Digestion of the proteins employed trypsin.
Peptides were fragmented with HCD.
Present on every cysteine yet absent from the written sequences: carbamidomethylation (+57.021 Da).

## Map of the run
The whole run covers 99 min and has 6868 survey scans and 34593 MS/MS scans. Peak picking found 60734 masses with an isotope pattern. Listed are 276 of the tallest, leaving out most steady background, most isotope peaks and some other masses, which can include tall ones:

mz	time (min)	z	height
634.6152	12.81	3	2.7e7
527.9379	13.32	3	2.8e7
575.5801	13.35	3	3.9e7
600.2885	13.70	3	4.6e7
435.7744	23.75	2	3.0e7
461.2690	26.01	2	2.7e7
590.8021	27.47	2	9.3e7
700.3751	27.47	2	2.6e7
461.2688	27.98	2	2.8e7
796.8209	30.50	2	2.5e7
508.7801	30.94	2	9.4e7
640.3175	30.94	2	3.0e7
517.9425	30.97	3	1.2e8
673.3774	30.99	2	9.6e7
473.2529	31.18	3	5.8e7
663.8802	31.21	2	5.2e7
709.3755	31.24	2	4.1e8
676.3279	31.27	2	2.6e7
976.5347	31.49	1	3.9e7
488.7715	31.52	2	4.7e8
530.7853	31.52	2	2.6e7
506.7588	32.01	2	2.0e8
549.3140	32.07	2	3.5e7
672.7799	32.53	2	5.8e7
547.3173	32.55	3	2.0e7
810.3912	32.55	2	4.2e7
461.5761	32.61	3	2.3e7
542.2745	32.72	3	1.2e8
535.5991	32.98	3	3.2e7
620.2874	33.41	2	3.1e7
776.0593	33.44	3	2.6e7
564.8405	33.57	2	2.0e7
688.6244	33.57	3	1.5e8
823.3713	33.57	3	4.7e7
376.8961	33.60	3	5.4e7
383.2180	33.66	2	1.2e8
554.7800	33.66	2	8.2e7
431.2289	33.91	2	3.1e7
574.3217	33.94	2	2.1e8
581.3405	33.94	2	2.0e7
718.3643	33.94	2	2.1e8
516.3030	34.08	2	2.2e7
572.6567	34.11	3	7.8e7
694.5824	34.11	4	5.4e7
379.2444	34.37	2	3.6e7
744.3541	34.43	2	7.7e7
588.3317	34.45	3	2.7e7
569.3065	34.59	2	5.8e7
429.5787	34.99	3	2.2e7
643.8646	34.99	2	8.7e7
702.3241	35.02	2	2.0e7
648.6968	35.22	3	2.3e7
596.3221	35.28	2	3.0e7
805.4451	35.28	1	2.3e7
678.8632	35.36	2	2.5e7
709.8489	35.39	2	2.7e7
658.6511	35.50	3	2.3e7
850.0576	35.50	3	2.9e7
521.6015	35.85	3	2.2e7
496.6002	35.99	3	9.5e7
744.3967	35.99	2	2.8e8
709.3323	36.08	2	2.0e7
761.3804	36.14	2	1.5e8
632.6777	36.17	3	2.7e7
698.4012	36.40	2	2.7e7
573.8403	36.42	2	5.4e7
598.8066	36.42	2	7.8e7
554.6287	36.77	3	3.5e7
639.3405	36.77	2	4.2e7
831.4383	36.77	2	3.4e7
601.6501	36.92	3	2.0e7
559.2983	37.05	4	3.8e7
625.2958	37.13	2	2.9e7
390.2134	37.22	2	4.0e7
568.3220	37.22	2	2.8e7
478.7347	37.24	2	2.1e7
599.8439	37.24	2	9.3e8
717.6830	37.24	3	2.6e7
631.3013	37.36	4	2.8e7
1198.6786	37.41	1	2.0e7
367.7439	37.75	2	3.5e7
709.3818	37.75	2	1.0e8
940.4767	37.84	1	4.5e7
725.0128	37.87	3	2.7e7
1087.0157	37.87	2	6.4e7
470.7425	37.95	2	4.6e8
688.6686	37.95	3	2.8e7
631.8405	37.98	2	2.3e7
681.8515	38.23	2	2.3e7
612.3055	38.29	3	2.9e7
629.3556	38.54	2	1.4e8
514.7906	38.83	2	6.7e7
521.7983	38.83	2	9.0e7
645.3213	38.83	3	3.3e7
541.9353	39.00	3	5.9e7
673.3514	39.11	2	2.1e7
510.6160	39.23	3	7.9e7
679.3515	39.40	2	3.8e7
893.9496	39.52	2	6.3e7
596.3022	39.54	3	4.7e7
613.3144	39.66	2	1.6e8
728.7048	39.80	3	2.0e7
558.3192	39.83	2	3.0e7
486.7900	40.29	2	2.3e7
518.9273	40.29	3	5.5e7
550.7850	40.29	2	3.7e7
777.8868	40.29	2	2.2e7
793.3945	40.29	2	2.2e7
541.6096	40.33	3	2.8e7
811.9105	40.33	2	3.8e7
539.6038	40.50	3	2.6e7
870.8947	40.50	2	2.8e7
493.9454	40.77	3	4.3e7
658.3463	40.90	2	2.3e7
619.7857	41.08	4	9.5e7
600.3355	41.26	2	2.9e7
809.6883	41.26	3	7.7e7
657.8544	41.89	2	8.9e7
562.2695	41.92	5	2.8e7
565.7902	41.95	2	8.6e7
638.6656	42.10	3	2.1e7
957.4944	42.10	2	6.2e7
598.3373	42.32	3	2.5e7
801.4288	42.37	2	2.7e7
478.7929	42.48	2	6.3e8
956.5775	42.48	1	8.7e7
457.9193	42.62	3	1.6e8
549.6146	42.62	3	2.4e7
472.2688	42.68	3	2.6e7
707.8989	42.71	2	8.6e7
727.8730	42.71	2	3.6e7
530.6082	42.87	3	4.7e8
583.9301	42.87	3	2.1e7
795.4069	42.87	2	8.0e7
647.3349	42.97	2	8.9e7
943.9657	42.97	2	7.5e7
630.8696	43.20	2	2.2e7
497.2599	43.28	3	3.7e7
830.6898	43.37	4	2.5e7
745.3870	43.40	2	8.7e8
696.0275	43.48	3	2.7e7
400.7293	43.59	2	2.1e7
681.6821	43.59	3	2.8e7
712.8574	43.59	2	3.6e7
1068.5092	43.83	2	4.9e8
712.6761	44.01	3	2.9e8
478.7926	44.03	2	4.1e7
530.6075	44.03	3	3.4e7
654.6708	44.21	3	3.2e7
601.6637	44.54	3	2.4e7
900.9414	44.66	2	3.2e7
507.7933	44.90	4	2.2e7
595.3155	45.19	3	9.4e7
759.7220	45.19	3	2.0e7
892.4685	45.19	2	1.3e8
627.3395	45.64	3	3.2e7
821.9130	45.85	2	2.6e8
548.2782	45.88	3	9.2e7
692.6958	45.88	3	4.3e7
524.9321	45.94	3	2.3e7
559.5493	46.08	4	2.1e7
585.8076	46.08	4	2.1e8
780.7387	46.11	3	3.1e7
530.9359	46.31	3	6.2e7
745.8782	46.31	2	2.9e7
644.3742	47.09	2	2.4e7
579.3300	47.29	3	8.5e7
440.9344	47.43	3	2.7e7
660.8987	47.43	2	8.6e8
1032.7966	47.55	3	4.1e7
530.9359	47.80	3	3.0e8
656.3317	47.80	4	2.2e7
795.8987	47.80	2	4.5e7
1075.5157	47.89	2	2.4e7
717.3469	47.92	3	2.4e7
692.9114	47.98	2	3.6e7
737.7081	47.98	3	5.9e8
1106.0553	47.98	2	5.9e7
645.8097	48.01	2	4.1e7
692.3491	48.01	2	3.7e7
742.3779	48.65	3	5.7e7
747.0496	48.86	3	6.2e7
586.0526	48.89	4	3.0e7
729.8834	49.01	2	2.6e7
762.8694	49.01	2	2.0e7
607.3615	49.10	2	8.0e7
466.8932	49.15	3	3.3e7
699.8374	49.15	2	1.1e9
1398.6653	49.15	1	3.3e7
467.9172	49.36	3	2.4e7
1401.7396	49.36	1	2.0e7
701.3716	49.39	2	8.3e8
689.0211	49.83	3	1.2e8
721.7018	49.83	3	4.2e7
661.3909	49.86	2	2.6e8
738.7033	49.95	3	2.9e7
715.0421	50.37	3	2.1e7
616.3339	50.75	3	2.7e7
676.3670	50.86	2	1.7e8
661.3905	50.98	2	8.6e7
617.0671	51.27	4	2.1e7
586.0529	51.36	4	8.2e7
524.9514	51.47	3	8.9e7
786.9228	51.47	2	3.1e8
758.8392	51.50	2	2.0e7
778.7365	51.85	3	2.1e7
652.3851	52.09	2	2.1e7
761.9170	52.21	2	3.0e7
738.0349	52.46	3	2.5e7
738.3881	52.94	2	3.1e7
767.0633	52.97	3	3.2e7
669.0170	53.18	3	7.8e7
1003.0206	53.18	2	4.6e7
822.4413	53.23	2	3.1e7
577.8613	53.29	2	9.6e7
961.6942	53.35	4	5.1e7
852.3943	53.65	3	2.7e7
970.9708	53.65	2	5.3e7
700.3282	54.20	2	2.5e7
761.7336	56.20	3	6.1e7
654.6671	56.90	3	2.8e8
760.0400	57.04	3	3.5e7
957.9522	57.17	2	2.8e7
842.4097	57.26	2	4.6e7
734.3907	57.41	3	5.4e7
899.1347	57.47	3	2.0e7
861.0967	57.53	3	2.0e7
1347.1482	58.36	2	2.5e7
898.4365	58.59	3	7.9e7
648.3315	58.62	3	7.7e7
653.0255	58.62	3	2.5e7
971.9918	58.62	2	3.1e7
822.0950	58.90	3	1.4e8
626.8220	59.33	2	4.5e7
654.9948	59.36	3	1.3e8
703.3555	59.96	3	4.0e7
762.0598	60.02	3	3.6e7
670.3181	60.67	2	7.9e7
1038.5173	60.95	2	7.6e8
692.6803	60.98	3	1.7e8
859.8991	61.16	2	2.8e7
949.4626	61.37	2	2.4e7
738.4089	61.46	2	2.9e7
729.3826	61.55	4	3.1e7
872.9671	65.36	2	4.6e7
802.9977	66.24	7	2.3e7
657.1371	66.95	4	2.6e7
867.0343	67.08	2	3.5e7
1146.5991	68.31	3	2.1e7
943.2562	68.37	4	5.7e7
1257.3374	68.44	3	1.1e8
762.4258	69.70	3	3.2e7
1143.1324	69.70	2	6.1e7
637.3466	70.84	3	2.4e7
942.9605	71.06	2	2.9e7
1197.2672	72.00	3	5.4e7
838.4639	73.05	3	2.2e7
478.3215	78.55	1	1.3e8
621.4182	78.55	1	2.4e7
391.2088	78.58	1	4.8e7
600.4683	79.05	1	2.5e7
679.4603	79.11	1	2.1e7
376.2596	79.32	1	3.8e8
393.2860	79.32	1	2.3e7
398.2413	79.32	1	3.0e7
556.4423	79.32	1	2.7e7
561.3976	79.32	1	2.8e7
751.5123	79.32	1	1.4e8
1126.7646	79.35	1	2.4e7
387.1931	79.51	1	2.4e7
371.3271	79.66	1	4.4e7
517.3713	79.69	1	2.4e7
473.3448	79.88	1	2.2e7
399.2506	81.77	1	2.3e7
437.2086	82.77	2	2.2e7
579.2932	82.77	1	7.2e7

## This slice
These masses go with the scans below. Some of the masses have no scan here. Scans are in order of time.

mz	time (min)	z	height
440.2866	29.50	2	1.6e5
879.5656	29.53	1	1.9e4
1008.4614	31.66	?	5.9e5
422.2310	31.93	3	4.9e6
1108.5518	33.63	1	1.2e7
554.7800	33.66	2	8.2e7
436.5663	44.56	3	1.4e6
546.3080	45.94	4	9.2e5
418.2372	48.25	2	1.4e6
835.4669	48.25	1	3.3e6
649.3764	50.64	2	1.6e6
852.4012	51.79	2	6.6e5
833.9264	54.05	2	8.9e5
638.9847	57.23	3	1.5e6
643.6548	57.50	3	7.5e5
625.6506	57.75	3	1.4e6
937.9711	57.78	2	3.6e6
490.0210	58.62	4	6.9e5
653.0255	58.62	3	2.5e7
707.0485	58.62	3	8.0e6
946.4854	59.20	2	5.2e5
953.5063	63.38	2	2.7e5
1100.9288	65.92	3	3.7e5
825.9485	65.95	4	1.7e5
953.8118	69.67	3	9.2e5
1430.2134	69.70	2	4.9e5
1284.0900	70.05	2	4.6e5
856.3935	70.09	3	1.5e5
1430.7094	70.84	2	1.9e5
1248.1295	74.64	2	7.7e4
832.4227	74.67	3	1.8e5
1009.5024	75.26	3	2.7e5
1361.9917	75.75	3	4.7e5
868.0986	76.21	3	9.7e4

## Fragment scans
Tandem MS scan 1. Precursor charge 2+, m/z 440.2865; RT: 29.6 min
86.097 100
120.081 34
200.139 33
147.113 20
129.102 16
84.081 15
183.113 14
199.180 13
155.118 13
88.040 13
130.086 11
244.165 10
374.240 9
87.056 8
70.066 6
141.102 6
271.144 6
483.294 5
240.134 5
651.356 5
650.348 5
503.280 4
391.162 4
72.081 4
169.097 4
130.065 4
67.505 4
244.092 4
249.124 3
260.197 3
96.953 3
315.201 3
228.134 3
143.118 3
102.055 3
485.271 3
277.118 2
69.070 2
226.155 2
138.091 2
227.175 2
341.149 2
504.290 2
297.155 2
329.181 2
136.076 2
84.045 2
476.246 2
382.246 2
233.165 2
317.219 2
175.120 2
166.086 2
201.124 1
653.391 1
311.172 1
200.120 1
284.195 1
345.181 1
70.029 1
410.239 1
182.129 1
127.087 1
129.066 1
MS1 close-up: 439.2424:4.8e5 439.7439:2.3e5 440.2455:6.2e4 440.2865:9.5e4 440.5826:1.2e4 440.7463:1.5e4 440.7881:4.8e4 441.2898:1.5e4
Assignment: IIGIPAAPK - 98%
Ion assignments:
y1	147.113
y2	244.165
y3	315.201
y5	483.294
y7	653.391
b2	227.175
b3	284.195
y1-H2O	129.102
y1-NH3	130.086
y2-H2O	226.155
a2	199.180
internal PAA	240.134
imm(P)	70.066
imm(K-NH3)	84.081
imm(L/I)	86.097

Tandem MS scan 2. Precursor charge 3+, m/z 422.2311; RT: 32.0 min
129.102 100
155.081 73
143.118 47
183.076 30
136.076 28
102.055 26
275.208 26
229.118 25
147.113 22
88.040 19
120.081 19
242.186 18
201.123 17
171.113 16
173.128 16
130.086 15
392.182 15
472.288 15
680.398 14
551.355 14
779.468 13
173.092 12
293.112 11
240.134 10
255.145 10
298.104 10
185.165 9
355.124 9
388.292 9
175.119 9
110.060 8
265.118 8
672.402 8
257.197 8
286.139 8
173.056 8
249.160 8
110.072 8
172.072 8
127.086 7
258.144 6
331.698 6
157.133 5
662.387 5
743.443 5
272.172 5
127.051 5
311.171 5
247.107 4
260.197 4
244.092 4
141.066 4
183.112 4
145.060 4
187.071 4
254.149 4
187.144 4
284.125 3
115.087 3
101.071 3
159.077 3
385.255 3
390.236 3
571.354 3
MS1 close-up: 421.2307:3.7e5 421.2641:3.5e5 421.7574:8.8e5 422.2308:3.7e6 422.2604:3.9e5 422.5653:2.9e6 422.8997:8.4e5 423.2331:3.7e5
Assignment: EADGIVEYLKK - 99%
Ion assignments:
y1	147.113
y2	275.208
y3	388.292
y4	551.355
y5	680.398
y6	779.468
y6 2+	390.236
y1-H2O	129.102
y1-NH3	130.086
y2-H2O	257.197
y5-H2O	662.387
y5-H2O 2+	331.698
b2-H2O	183.076
b3-H2O	298.104
b4-H2O	355.124
a1	102.055
a2	173.092
internal ADG	244.092
internal DGI	286.139
internal VEY	392.182
imm(D)	88.040
imm(Y)	136.076

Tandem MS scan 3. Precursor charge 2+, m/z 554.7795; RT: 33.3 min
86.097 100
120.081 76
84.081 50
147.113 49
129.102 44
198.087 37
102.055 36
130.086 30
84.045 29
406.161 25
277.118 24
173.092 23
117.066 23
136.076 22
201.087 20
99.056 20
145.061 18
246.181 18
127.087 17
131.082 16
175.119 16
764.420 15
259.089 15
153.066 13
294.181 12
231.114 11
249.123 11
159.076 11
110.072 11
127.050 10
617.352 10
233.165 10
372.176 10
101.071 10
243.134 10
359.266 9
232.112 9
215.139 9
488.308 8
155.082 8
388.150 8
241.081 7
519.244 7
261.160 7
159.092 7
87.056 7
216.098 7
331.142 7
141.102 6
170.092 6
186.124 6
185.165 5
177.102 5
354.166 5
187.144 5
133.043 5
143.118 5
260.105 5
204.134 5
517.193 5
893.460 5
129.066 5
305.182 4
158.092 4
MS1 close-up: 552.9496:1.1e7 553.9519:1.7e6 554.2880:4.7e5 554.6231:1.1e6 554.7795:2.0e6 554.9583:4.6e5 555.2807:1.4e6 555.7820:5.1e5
Assignment: GSAEFEELVK - 99%
Ion assignments:
y1	147.113
y2	246.181
y3	359.266
y4	488.308
y5	617.352
y6	764.420
y7	893.460
b2	145.061
b3	216.098
y1-H2O	129.102
y1-NH3	130.086
b2-H2O	127.050
b3-H2O	198.087
a2	117.066
internal SA-CO	131.082
internal SA	159.076
internal AE-CO	173.092
internal AE	201.087
internal EL-CO	215.139
internal EL	243.134
internal EF-CO	249.123
internal EF	277.118
internal EEL-H2O	354.166
internal EEL	372.176
internal EFE-H2O	388.150
internal EFE	406.161
internal FEEL	519.244
imm(E-H2O)	84.045
imm(K-NH3)	84.081
imm(L/I)	86.097
imm(E)	102.055
imm(F)	120.081

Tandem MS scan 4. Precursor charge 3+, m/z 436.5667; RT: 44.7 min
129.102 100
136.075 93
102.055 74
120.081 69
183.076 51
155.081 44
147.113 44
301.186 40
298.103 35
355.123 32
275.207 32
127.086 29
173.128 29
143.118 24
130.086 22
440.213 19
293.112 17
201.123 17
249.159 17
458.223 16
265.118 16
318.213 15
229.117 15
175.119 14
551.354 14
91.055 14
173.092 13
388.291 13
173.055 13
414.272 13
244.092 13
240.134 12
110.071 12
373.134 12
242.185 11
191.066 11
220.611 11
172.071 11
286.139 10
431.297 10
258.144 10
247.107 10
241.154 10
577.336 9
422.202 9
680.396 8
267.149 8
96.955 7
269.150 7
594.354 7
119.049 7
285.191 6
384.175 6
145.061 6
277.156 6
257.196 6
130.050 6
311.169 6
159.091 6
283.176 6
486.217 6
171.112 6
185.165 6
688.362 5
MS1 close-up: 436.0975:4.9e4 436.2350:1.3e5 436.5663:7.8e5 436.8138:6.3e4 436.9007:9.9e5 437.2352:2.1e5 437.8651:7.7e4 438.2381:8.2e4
Assignment: EADGIVEYLK(carb)K - 50% / another sequence or form - 50%
Ion assignments:
y1	147.113
y2	318.213
y3	431.297
y4	594.354
b4	373.134
b5	486.217
y1-H2O	129.102
y1-NH3	130.086
y2-NH3	301.186
y3-NH3	414.272
y4-NH3	577.336
b2-H2O	183.076
b3-H2O	298.103
b4-H2O	355.123
a1	102.055
a2	173.092
a5	458.223
internal ADG	244.092
internal DGI	286.139
imm(Y)	136.075

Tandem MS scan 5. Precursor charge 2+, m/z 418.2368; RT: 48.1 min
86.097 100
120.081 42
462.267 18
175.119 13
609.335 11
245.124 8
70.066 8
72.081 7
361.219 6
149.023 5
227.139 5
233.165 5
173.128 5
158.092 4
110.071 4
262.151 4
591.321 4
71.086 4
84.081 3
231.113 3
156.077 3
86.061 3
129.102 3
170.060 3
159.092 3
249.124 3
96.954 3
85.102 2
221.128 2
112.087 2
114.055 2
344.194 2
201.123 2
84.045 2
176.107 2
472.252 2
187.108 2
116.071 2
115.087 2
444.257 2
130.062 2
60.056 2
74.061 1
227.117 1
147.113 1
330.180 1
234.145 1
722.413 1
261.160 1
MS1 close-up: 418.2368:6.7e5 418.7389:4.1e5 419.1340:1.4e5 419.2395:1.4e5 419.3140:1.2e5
Assignment: (ac)-ALFTVSR - 99%
Ion assignments:
y1	175.119
y2	262.151
y3	361.219
y4	462.267
y5	609.335
y6	722.413
b1	114.055
b2	227.139
y1-NH3	158.092
y2-NH3	245.124
y3-NH3	344.194
y4-H2O	444.257
y5-H2O	591.321
a1	86.061
internal TV-CO	173.128
internal VS	187.108
internal TV	201.123
internal FT-CO	221.128
internal FT-H2O	231.113
internal LF-CO	233.165
internal FT	249.124
internal LF	261.160
imm(V)	72.081
imm(T)	74.061
imm(L/I)	86.097
imm(R-NH3)	112.087
imm(F)	120.081

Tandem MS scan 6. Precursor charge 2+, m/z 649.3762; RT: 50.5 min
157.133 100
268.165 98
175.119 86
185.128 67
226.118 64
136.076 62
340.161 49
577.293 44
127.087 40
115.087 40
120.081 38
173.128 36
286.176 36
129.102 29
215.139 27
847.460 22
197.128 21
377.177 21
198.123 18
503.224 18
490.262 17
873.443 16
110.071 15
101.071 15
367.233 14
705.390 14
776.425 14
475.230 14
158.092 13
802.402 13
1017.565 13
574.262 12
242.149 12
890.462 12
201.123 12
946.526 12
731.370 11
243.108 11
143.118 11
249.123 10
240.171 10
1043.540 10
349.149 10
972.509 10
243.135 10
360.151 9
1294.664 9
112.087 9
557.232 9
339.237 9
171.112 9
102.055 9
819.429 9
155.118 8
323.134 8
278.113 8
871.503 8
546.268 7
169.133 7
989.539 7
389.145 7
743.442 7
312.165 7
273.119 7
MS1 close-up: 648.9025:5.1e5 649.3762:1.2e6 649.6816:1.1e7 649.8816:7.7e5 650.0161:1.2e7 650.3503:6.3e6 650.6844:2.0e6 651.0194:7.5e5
Assignment: ELAIQNIEVLR - 65% / another sequence or form - 35%
Ion assignments:
y1	175.119
y6	743.442
y7	871.503
b2	243.135
y1-NH3	158.092
a1	102.055
a2	215.139
a3	286.176
imm(Q)	101.071
imm(R-NH3)	112.087

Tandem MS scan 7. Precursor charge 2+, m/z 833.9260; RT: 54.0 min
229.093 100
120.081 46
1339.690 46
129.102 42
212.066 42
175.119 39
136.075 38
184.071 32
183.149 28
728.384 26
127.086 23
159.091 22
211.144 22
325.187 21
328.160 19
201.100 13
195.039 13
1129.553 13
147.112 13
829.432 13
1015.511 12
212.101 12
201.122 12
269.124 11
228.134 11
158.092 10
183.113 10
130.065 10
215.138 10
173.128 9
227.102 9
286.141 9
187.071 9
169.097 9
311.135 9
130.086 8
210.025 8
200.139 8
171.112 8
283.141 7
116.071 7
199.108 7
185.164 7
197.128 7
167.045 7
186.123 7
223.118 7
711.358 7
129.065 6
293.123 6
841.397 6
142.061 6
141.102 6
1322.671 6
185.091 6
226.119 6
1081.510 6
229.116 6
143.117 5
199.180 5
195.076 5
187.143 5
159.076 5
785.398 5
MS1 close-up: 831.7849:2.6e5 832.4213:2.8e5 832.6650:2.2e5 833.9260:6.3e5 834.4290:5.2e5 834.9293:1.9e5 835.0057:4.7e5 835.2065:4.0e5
Assignment: NNVPLNWTPNGWVR - 99%
Ion assignments:
y1	175.119
y6	728.384
y7	829.432
y8	1015.511
y9	1129.553
y11	1339.690
b2	229.093
b3	328.160
y1-NH3	158.092
y6-NH3	711.358
y11-NH3	1322.671
b2-NH3	212.066
b3-NH3	311.135
a2	201.100
internal PNG	269.124
internal PLN	325.187
imm(W)	159.091

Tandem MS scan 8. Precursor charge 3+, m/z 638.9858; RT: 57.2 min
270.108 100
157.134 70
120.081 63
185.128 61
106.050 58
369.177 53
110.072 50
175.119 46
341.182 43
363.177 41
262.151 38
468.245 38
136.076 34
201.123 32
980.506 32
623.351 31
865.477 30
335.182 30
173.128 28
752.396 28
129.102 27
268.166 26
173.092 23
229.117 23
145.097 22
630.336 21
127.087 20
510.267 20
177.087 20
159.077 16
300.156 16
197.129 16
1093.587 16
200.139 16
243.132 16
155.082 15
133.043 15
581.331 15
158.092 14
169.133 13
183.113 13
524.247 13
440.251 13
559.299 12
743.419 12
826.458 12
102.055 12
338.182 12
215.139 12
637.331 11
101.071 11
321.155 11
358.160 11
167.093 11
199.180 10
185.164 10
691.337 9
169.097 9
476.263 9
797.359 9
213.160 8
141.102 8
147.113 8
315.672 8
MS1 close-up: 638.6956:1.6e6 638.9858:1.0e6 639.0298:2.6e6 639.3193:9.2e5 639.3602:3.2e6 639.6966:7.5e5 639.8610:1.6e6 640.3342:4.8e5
Assignment: SLHDALCVLSQTVNDSR - 99%
Ion assignments:
y1	175.119
y2	262.151
y6	691.337
b2	201.123
b3	338.182
b5	524.247
b6	637.331
b7	797.359
y1-NH3	158.092
b2-H2O	183.113
a2	173.128
imm(Q)	101.071
imm(H)	110.072
imm(C(cam))	133.043
Likely co-fragmented peptide: LALDIEIATYR (2+, m/z 639.36): b2 185.128, y4 510.267, y5 623.351, y6 752.396, y7 865.477, y8 980.506, y9 1093.587

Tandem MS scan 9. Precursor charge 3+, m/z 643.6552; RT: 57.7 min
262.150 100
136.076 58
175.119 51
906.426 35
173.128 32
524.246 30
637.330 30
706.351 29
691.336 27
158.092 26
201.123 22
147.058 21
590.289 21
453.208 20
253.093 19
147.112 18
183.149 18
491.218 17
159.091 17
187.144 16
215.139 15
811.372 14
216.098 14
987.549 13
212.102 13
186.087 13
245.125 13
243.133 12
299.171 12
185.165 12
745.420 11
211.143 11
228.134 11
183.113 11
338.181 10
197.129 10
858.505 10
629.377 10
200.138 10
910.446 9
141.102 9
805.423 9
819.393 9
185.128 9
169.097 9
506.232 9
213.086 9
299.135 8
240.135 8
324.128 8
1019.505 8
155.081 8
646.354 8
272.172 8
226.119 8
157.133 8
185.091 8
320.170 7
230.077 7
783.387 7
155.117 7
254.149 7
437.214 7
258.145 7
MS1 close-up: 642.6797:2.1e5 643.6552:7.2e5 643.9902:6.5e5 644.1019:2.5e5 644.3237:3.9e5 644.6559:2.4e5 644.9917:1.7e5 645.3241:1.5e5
Assignment: not identified

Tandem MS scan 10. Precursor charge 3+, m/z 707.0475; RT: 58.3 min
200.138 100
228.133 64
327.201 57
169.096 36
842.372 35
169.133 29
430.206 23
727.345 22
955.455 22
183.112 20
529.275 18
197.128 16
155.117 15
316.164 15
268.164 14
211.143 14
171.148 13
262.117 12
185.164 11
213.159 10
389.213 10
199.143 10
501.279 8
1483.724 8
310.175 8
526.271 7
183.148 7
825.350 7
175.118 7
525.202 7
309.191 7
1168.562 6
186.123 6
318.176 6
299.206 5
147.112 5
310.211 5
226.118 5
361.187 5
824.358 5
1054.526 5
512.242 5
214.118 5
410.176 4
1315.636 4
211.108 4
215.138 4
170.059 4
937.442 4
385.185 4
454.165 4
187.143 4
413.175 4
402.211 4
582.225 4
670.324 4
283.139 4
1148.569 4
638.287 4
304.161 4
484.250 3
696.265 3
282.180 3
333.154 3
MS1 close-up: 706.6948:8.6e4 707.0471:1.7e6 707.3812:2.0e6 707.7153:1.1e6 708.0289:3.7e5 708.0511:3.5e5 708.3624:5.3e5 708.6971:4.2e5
Assignment: NLVLPVPAFNVIN(deam)GGSHAGNK - 99%
Ion assignments:
y1	147.112
y3	318.176
y4	389.213
y5	526.271
y7	670.324
y8	727.345
y9	842.372
y10	955.455
y11	1054.526
y12	1168.562
y13	1315.636
y15	1483.724
b2	228.133
b3	327.201
y9-H2O	824.358
y9-NH3	825.350
y9-NH3 2+	413.175
y10-H2O	937.442
b2-NH3	211.108
b3-H2O	309.191
b3-NH3	310.175
a2	200.138
a3	299.206
internal PA	169.096
internal PV-CO	169.133
internal LP-CO	183.148
internal LV-CO	185.164
internal NV-CO	186.123
internal PV	197.128
internal LP	211.143
internal LV	213.159
internal NV	214.118
internal FN	262.117
internal VPA	268.164
internal VLP	310.211
internal PAF	316.164
internal AFN	333.154
internal FNV	361.187
internal PAFN	430.206
internal PAFNV	529.275

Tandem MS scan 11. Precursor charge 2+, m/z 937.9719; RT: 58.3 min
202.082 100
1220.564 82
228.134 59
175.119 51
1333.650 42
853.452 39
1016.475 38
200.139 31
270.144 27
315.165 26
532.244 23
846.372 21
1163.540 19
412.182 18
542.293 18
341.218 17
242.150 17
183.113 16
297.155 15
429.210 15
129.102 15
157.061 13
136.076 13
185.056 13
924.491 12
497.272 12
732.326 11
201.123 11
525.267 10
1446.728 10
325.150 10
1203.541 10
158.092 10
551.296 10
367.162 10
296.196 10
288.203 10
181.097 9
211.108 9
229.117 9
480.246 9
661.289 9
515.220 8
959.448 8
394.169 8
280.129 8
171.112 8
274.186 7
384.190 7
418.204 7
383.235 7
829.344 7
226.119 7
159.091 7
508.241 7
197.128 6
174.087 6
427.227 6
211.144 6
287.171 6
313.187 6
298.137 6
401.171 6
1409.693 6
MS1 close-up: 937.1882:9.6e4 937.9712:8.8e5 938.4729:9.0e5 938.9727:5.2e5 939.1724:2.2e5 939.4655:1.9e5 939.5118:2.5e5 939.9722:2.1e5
Assignment: SNLNLLGFGINAENNER - 99%
Ion assignments:
y1	175.119
y3	418.204
y4	532.244
y5	661.289
y6	732.326
y7	846.372
y8	959.448
y9	1016.475
y10	1163.540
y11	1220.564
y12	1333.650
y13	1446.728
b2	202.082
b3	315.165
b4	429.210
b5	542.293
y1-NH3	158.092
y4-NH3	515.220
y7-NH3	829.344
y11-NH3	1203.541
b2-NH3	185.056
b3-H2O	297.155
b3-NH3	298.137
b4-NH3	412.182
b5-NH3	525.267
a2	174.087
a3	287.171
internal LG	171.112
internal NL-CO	200.139
internal NL	228.134
internal LNL	341.218

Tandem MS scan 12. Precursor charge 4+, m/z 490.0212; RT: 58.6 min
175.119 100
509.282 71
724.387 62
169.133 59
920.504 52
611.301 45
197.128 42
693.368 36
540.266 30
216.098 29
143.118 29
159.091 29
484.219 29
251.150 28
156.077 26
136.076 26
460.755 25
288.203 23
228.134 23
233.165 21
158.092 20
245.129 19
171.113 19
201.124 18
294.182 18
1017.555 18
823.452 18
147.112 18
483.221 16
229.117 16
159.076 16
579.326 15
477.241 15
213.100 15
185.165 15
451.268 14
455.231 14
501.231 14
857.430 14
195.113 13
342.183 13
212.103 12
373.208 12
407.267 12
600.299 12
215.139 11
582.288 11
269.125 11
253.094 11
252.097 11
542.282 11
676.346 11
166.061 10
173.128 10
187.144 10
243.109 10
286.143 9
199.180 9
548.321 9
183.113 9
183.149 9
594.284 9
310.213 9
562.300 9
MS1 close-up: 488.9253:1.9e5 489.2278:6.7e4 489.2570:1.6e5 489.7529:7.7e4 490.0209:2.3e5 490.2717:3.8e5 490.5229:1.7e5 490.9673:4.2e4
Assignment: TGGLGDVLGGLPPVLAGNGHR - 99%
Ion assignments:
y1	175.119
y5	540.266
y6	611.301
y7	724.387
y8	823.452
y9	920.504
y9 2+	460.755
y10	1017.555
y10 2+	509.282
b2	159.076
b3	216.098
b6	501.231
b7	600.299
y1-NH3	158.092
b6-H2O	483.221
b7-H2O	582.288
internal GL-CO	143.118
internal PV-CO	169.133
internal GL	171.113
internal PP	195.113
internal PV	197.128
internal GGL	228.134
internal AGN	243.109
internal PPV	294.182
internal PVL	310.213
internal LPPV	407.267

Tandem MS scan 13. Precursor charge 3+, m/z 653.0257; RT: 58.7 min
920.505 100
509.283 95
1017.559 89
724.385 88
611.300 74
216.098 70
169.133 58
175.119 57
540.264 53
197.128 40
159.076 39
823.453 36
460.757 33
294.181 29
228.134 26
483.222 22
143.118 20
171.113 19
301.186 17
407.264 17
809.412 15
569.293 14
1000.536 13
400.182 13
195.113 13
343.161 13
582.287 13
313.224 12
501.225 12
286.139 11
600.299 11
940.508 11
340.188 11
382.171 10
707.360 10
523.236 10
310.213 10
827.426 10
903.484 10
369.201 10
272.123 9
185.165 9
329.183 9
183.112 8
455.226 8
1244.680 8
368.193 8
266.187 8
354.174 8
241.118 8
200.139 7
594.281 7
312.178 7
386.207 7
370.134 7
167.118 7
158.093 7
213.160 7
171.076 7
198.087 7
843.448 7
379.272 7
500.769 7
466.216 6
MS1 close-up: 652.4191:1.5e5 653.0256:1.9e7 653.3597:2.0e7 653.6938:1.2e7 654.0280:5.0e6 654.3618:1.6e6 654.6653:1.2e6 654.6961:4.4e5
Same neutral mass as scan 12, in a different charge state and at about the same time. The peaks in common include scan 12's y5, y6, y7, y8, y9, y9 2+, y10 and y10 2+.
Assignment: TGGLGDVLGGLPPVLAGNGHR - 99%
Ion assignments:
y1	175.119
y2	312.178
y3	369.201
y5	540.264
y6	611.300
y7	724.385
y8	823.453
y9	920.505
y9 2+	460.757
y10	1017.559
y10 2+	509.283
y13	1244.680
b2	159.076
b3	216.098
b4	329.183
b5	386.207
b6	501.225
b7	600.299
b10	827.426
b11	940.508
y1-NH3	158.093
y4-NH3	466.216
y5-NH3	523.236
y7-NH3	707.360
y9-NH3	903.484
y10-NH3	1000.536
y10-NH3 2+	500.769
b3-H2O	198.087
b5-H2O	368.193
b6-H2O	483.222
b7-H2O	582.287
b10-H2O	809.412
a4	301.186
internal GL-CO	143.118
internal PP-CO	167.118
internal PV-CO	169.133
internal GL	171.113
internal VL-CO	185.165
internal PP	195.113
internal PV	197.128
internal VL	213.160
internal GGL	228.134
internal GDV	272.123
internal LGD	286.139
internal PPV	294.181
internal PVL	310.213
internal GLGD	343.161
internal LPPV	407.264

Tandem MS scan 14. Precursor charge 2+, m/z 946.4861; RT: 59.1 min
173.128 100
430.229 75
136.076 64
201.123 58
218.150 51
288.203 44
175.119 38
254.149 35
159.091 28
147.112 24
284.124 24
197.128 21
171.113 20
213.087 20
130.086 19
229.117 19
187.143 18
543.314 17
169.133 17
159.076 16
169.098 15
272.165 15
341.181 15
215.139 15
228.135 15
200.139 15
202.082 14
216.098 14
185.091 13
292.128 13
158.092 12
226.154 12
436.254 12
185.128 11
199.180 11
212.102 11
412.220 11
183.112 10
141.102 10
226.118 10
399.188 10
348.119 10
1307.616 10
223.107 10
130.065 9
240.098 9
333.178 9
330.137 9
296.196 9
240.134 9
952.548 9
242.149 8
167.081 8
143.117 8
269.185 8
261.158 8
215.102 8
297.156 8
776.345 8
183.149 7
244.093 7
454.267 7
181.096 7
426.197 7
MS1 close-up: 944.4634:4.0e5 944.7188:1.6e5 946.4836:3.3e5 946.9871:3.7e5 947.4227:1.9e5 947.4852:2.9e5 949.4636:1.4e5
Assignment: SIIGTIGDVDSYQLPDAK - 90%
Ion assignments:
y1	147.112
y2	218.150
y3	333.178
y4	430.229
y5	543.314
y12	1307.616
b2	201.123
y1-NH3	130.086
y2-H2O	200.139
y4-H2O	412.220
b2-H2O	183.112
b3-H2O	296.196
b5-H2O	454.267
a2	173.128
internal PDA	284.124
imm(Y)	136.076

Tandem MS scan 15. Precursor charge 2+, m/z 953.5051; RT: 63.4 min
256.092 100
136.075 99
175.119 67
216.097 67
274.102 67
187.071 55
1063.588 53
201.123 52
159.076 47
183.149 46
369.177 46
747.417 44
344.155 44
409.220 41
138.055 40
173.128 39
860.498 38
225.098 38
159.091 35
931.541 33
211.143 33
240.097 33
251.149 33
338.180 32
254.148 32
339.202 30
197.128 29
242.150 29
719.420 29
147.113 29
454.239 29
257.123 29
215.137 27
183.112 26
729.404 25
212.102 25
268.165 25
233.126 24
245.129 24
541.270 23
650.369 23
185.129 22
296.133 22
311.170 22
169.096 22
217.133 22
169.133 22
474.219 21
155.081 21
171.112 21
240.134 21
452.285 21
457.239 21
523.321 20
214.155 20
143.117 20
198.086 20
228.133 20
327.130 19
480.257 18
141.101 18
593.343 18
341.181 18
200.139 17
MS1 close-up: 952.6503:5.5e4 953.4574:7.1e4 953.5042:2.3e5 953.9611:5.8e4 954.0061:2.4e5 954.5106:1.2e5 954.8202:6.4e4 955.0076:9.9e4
Assignment: DASLSQQIPIGALASHLAN - 85% / another sequence or form - 15%
Ion assignments:
y4	454.239
y5	541.270
y11	1063.588
b2	187.071
b3	274.102
b5	474.219
b3-H2O	256.092
b4-H2O	369.177
a2	159.076
internal IGA	242.150
internal PIG	268.165
internal ASH	296.133
internal SHL	338.180
internal QIP	339.202
internal SQQ	344.155
internal LASH	409.220
internal QIPI	452.285
internal LSQQ	457.239
internal PIGALA	523.321

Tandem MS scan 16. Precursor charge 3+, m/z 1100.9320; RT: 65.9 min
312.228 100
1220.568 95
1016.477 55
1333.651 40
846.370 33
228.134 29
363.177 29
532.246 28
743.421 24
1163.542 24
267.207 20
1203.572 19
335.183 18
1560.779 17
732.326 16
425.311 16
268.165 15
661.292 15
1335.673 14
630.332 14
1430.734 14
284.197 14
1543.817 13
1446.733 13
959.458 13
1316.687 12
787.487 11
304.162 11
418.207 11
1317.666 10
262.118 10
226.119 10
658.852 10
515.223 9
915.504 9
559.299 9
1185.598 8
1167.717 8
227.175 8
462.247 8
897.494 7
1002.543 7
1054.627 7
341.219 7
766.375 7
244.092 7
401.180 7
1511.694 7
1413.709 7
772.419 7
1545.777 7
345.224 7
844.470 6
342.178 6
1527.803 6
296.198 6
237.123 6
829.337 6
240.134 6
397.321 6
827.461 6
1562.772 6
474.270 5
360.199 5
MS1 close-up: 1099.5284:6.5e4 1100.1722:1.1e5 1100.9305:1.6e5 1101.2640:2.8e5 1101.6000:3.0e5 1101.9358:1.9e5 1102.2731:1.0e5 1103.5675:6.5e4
Relative to scan 11, this peptide measures about 1425.84 Da heavier. The peaks in common include that scan's y6, y7, y8, y9, y10, y11, y12 and y13.
Assignment: VVIIPAGHPVAITASSNLNLLGFGINAENNER - 99%
Ion assignments:
y2	304.162
y3	418.207
y4	532.246
y5	661.292
y6	732.326
y7	846.370
y8	959.458
y9	1016.477
y10	1163.542
y11	1220.568
y12	1333.651
y13	1446.733
y14	1560.779
b3	312.228
b4	425.311
b8	787.487
b11	1054.627
b12	1167.717
y3-NH3	401.180
y4-NH3	515.223
y7-NH3	829.337
y25-NH3 2+	1317.666
internal PAG	226.119
internal II	227.175
internal NL	228.134
internal EN	244.092
internal GFG	262.118
internal PVA	268.165
internal VAI	284.197
internal LNL	341.219
internal NLN	342.178
internal PAGH	363.177
internal PAGHPV	559.299

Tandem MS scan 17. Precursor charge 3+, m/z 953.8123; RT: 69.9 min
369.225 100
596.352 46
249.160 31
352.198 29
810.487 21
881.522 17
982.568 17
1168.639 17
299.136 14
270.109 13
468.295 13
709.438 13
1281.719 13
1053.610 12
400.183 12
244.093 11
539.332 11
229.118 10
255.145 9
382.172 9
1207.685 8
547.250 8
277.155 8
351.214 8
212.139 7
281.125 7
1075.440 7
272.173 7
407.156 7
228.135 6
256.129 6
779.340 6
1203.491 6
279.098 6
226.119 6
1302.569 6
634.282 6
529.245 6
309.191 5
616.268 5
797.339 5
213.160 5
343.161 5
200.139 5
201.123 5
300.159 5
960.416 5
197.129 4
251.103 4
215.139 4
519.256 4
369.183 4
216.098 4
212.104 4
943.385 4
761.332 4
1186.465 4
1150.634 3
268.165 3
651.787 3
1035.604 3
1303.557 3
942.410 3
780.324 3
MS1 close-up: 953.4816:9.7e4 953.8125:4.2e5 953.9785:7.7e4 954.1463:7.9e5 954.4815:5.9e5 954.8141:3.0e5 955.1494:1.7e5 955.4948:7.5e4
Assignment: YIPSNTFSYYDQVLDATATLGAVPPR - 99%
Ion assignments:
y2	272.173
y3	369.225
y4	468.295
y5	539.332
y6	596.352
y7	709.438
y8	810.487
y9	881.522
y10	982.568
y11	1053.610
y12	1168.639
y13	1281.719
b2	277.155
y2-NH3	255.145
y3-H2O	351.214
y3-NH3	352.198
y11-H2O	1035.604
y12-H2O	1150.634
a2	249.160
internal VP	197.129
internal QV-CO	200.139
internal LD-CO	201.123
internal VL	213.160
internal TL	215.139
internal NT	216.098
internal QV	228.135
internal LD	229.118
internal DQ	244.093
internal SY	251.103
internal AVP	268.165
internal YD	279.098
internal PSN-H2O	281.125
internal PSN	299.136
internal LDA	300.159
internal DQV	343.161
internal PSNT	400.183
internal YDQ	407.156
internal PSNTF	547.250
internal PSNTFS	634.282

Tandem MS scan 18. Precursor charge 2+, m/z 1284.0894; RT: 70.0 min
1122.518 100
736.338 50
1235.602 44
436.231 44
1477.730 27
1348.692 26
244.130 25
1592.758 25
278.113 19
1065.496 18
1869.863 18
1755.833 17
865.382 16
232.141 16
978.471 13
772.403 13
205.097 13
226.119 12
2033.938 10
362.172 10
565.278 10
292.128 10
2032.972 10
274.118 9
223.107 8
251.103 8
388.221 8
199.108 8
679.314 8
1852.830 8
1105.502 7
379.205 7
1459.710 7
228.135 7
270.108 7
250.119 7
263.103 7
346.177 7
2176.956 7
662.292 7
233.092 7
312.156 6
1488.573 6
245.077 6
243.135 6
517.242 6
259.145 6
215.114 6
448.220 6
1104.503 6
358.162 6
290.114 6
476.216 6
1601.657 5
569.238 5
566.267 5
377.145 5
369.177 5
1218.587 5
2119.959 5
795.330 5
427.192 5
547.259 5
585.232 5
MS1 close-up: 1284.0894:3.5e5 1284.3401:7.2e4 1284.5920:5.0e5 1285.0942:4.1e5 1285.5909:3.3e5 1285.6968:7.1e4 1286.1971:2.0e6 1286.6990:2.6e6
Assignment: SGVFGSYNYDELIGSLEGNEGFGR - 99%
Ion assignments:
y2	232.141
y3	379.205
y4	436.231
y5	565.278
y6	679.314
y7	736.338
y8	865.382
y9	978.471
y10	1065.496
y11	1122.518
y12	1235.602
y13	1348.692
y14	1477.730
y15	1592.758
y16	1755.833
y17	1869.863
y19	2119.959
b3	244.130
b5	448.220
y2-NH3	215.114
y5-H2O	547.259
y6-NH3	662.292
y11-H2O	1104.503
y11-NH3	1105.502
y12-NH3	1218.587
y14-H2O	1459.710
y17-NH3	1852.830
b3-H2O	226.119
b6-H2O	517.242
b8-NH3	795.330
internal FG	205.097
internal SY-CO	223.107
internal SY-H2O	233.092
internal EL	243.135
internal DE	245.077
internal YN-CO	250.119
internal SY	251.103
internal FGS-H2O	274.118
internal YN	278.113
internal FGS	292.128
internal DEL	358.162

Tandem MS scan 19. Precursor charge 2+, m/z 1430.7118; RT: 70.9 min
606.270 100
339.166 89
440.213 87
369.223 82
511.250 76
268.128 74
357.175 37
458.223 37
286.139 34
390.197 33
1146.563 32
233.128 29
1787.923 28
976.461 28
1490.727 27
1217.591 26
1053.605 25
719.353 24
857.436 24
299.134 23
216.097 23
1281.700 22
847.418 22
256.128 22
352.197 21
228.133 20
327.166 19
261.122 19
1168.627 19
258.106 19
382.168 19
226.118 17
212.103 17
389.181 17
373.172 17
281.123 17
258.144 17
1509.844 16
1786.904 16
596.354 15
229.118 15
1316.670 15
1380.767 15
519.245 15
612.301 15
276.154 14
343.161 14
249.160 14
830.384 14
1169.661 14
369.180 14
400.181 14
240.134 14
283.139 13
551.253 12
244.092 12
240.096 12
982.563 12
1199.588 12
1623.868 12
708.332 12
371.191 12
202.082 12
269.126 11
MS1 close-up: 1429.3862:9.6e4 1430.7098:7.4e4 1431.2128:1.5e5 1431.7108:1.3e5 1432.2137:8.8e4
Assignment: YIPSNTFSYYDQVLDATATLGAVPPR with an M+1 precursor - 80% / YIPSN(deam)TFSYYDQVLDATATLGAVPPR - 10%
Ion assignments (best match):
y3	369.223
y6	596.354
y10	982.563
y11	1053.605
y12	1168.627
y13	1281.700
y14	1380.767
y16	1623.868
y17	1786.904
y3-NH3	352.197
a2	249.160

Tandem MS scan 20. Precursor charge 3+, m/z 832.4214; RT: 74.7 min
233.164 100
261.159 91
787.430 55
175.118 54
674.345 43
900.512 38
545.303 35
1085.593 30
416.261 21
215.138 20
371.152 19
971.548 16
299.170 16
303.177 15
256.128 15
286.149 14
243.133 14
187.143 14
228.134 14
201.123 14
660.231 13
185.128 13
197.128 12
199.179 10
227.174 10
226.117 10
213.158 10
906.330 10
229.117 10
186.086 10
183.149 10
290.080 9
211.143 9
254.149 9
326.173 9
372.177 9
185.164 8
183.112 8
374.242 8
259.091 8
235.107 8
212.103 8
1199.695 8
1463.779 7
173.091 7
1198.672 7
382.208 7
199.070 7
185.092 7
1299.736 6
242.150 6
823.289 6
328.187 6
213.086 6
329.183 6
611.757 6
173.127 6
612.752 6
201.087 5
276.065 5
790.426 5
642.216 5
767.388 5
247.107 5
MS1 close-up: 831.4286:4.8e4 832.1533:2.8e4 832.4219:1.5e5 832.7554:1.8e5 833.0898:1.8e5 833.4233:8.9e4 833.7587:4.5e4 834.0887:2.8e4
Assignment: FLLPASDCEYTLNALLEELQR - 99%
Ion assignments:
y1	175.118
y2	303.177
y3	416.261
y4	545.303
y5	674.345
y6	787.430
y7	900.512
y8	971.548
y9	1085.593
y10	1198.672
b2	261.159
b3	374.242
y2-NH3	286.149
a2	233.164
internal LP-CO	183.149
internal AL	185.128
internal NA	186.086
internal TL-CO	187.143
internal TL-H2O	197.128
internal LL-CO	199.179
internal LP	211.143
internal TL	215.138
internal LL	227.174
internal LN	228.134
internal LQ	242.150
internal LE	243.133
internal PAS	256.128
internal EE	259.091
internal DC	276.065
internal CE	290.080
internal LNA	299.170
internal TLN	329.183
internal PASD	371.152
internal LEE	372.177
internal PASDCE	660.231

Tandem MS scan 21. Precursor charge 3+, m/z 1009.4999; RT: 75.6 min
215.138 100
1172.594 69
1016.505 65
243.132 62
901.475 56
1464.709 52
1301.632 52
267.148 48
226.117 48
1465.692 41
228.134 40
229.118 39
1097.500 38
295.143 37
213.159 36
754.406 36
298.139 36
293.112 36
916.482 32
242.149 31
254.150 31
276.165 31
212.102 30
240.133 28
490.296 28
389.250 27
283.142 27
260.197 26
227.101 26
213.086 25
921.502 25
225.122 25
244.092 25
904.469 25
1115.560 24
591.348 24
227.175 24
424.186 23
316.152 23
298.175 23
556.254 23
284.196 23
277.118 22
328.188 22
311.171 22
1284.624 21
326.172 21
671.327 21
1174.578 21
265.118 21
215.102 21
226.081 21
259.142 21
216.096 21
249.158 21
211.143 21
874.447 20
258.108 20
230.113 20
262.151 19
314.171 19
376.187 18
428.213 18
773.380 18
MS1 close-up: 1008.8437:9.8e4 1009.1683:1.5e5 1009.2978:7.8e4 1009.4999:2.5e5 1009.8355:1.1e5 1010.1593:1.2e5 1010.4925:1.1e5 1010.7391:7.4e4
Assignment: TLSSTAQTTIEIDSLYEGVDFYTTITR with an M+1 precursor - 85% / another sequence or form - 15%
Ion assignments:
y2	276.165
y3	389.250
y4	490.296
y5	591.348
y6	754.406
y7	901.475
y8	1016.505
y9	1115.560
y10	1172.594
y11	1301.632
y12	1464.709
b2	215.138
y2-NH3	259.142
y11-NH3	1284.624
b7-H2O	671.327
internal IDS-H2O	298.139
internal IDS	316.152

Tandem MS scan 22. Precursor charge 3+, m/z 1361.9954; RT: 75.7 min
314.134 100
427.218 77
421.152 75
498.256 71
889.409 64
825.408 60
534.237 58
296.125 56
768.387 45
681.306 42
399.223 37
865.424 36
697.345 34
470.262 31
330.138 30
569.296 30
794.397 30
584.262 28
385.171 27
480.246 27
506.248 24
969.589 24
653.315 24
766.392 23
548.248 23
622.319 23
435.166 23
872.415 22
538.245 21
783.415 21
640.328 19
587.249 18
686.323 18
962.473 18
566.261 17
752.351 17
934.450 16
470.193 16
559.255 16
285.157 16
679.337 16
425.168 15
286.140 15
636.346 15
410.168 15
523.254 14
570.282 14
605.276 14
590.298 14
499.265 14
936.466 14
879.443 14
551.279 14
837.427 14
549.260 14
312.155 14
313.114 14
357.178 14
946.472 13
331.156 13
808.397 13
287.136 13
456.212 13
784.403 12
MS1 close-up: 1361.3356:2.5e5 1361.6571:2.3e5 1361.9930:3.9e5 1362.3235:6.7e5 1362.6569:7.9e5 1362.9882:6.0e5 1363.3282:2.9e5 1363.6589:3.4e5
Assignment: AAQPSEIAPCYLFLASLQDSSYFTGQVLHPN(deam)GGM(ox)IVNA - 20% / AAQPSEIAPCYLFLASLQDSSYFTGQVLHPNGGM(ox)IVN(deam)A - 10% / AAQPSEIAPCYLFLASLQDSSYFTGQVLHPNGGM(ox)IVNA with an M+1 precursor - 5% / another sequence or form - 65%
Ion assignments (best match):
y9	889.409
y11 2+	570.282
b6	584.262
b7	697.345
b8	768.387
y3-H2O	285.157
y3-NH3	286.140
y4-NH3	399.223
y9-CH4SO	825.408
y10-CH4SO	962.473
b6-H2O	566.261
b7-H2O	679.337

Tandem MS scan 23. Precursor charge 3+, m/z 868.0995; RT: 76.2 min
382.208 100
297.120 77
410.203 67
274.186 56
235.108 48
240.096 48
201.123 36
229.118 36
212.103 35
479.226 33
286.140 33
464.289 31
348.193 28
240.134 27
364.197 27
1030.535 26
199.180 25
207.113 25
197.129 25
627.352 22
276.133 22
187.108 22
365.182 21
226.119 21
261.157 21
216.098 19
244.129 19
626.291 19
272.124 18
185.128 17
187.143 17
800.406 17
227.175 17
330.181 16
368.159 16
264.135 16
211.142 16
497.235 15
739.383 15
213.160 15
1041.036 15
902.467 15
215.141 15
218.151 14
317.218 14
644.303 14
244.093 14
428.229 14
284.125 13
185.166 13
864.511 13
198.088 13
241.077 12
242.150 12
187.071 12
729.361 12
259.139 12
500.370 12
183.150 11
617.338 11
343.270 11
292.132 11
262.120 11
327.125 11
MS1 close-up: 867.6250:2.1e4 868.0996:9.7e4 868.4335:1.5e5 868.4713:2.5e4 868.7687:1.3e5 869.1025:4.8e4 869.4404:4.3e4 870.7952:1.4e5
Assignment: (pyro)-QQGISFLIGDVESSQGAFQYFGLK - 90%
Ion assignments:
y3	317.218
y4	464.289
y5	627.352
y7	902.467
y9	1030.535
b2	240.096
b3	297.120
b4	410.203
b5	497.235
b6	644.303
b5-H2O	479.226
b6-H2O	626.291
b7-H2O	739.383
a2	212.103
a4	382.208
internal GDV	272.124
internal GAF	276.133
internal IGD	286.140
internal ISF-H2O	330.181
internal ISF	348.193
internal YFG	368.159

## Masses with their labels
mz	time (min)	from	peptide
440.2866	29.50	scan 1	IIGIPAAPK
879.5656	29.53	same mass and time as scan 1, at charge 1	IIGIPAAPK
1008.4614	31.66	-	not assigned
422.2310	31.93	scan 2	EADGIVEYLKK
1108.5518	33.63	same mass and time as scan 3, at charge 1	GSAEFEELVK
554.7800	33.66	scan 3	GSAEFEELVK
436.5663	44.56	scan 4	EADGIVEYLK(carb)K (only a guess)
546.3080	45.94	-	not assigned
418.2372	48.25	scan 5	(ac)-ALFTVSR
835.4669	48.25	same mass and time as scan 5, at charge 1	(ac)-ALFTVSR
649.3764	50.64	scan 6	ELAIQNIEVLR (uncertain)
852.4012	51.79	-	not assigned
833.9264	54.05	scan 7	NNVPLNWTPNGWVR
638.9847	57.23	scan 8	SLHDALCVLSQTVNDSR
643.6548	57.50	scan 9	not assigned
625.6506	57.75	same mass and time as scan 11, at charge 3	SNLNLLGFGINAENNER
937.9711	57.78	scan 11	SNLNLLGFGINAENNER
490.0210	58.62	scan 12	TGGLGDVLGGLPPVLAGNGHR
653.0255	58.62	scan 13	TGGLGDVLGGLPPVLAGNGHR
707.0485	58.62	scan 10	NLVLPVPAFNVIN(deam)GGSHAGNK
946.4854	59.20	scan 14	SIIGTIGDVDSYQLPDAK
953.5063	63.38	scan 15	DASLSQQIPIGALASHLAN
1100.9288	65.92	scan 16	VVIIPAGHPVAITASSNLNLLGFGINAENNER
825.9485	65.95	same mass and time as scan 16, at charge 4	VVIIPAGHPVAITASSNLNLLGFGINAENNER
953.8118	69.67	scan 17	YIPSNTFSYYDQVLDATATLGAVPPR
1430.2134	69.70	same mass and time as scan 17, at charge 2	YIPSNTFSYYDQVLDATATLGAVPPR
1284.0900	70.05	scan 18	SGVFGSYNYDELIGSLEGNEGFGR
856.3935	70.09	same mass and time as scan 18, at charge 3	SGVFGSYNYDELIGSLEGNEGFGR
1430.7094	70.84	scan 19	YIPSNTFSYYDQVLDATATLGAVPPR with an M+1 precursor (modification uncertain)
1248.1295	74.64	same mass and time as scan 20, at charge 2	FLLPASDCEYTLNALLEELQR
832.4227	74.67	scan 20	FLLPASDCEYTLNALLEELQR
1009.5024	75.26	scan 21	TLSSTAQTTIEIDSLYEGVDFYTTITR with an M+1 precursor
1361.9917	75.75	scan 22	AAQPSEIAPCYLFLASLQDSSYFTGQVLHPN(deam)GGM(ox)IVNA (only a guess)
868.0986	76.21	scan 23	(pyro)-QQGISFLIGDVESSQGAFQYFGLK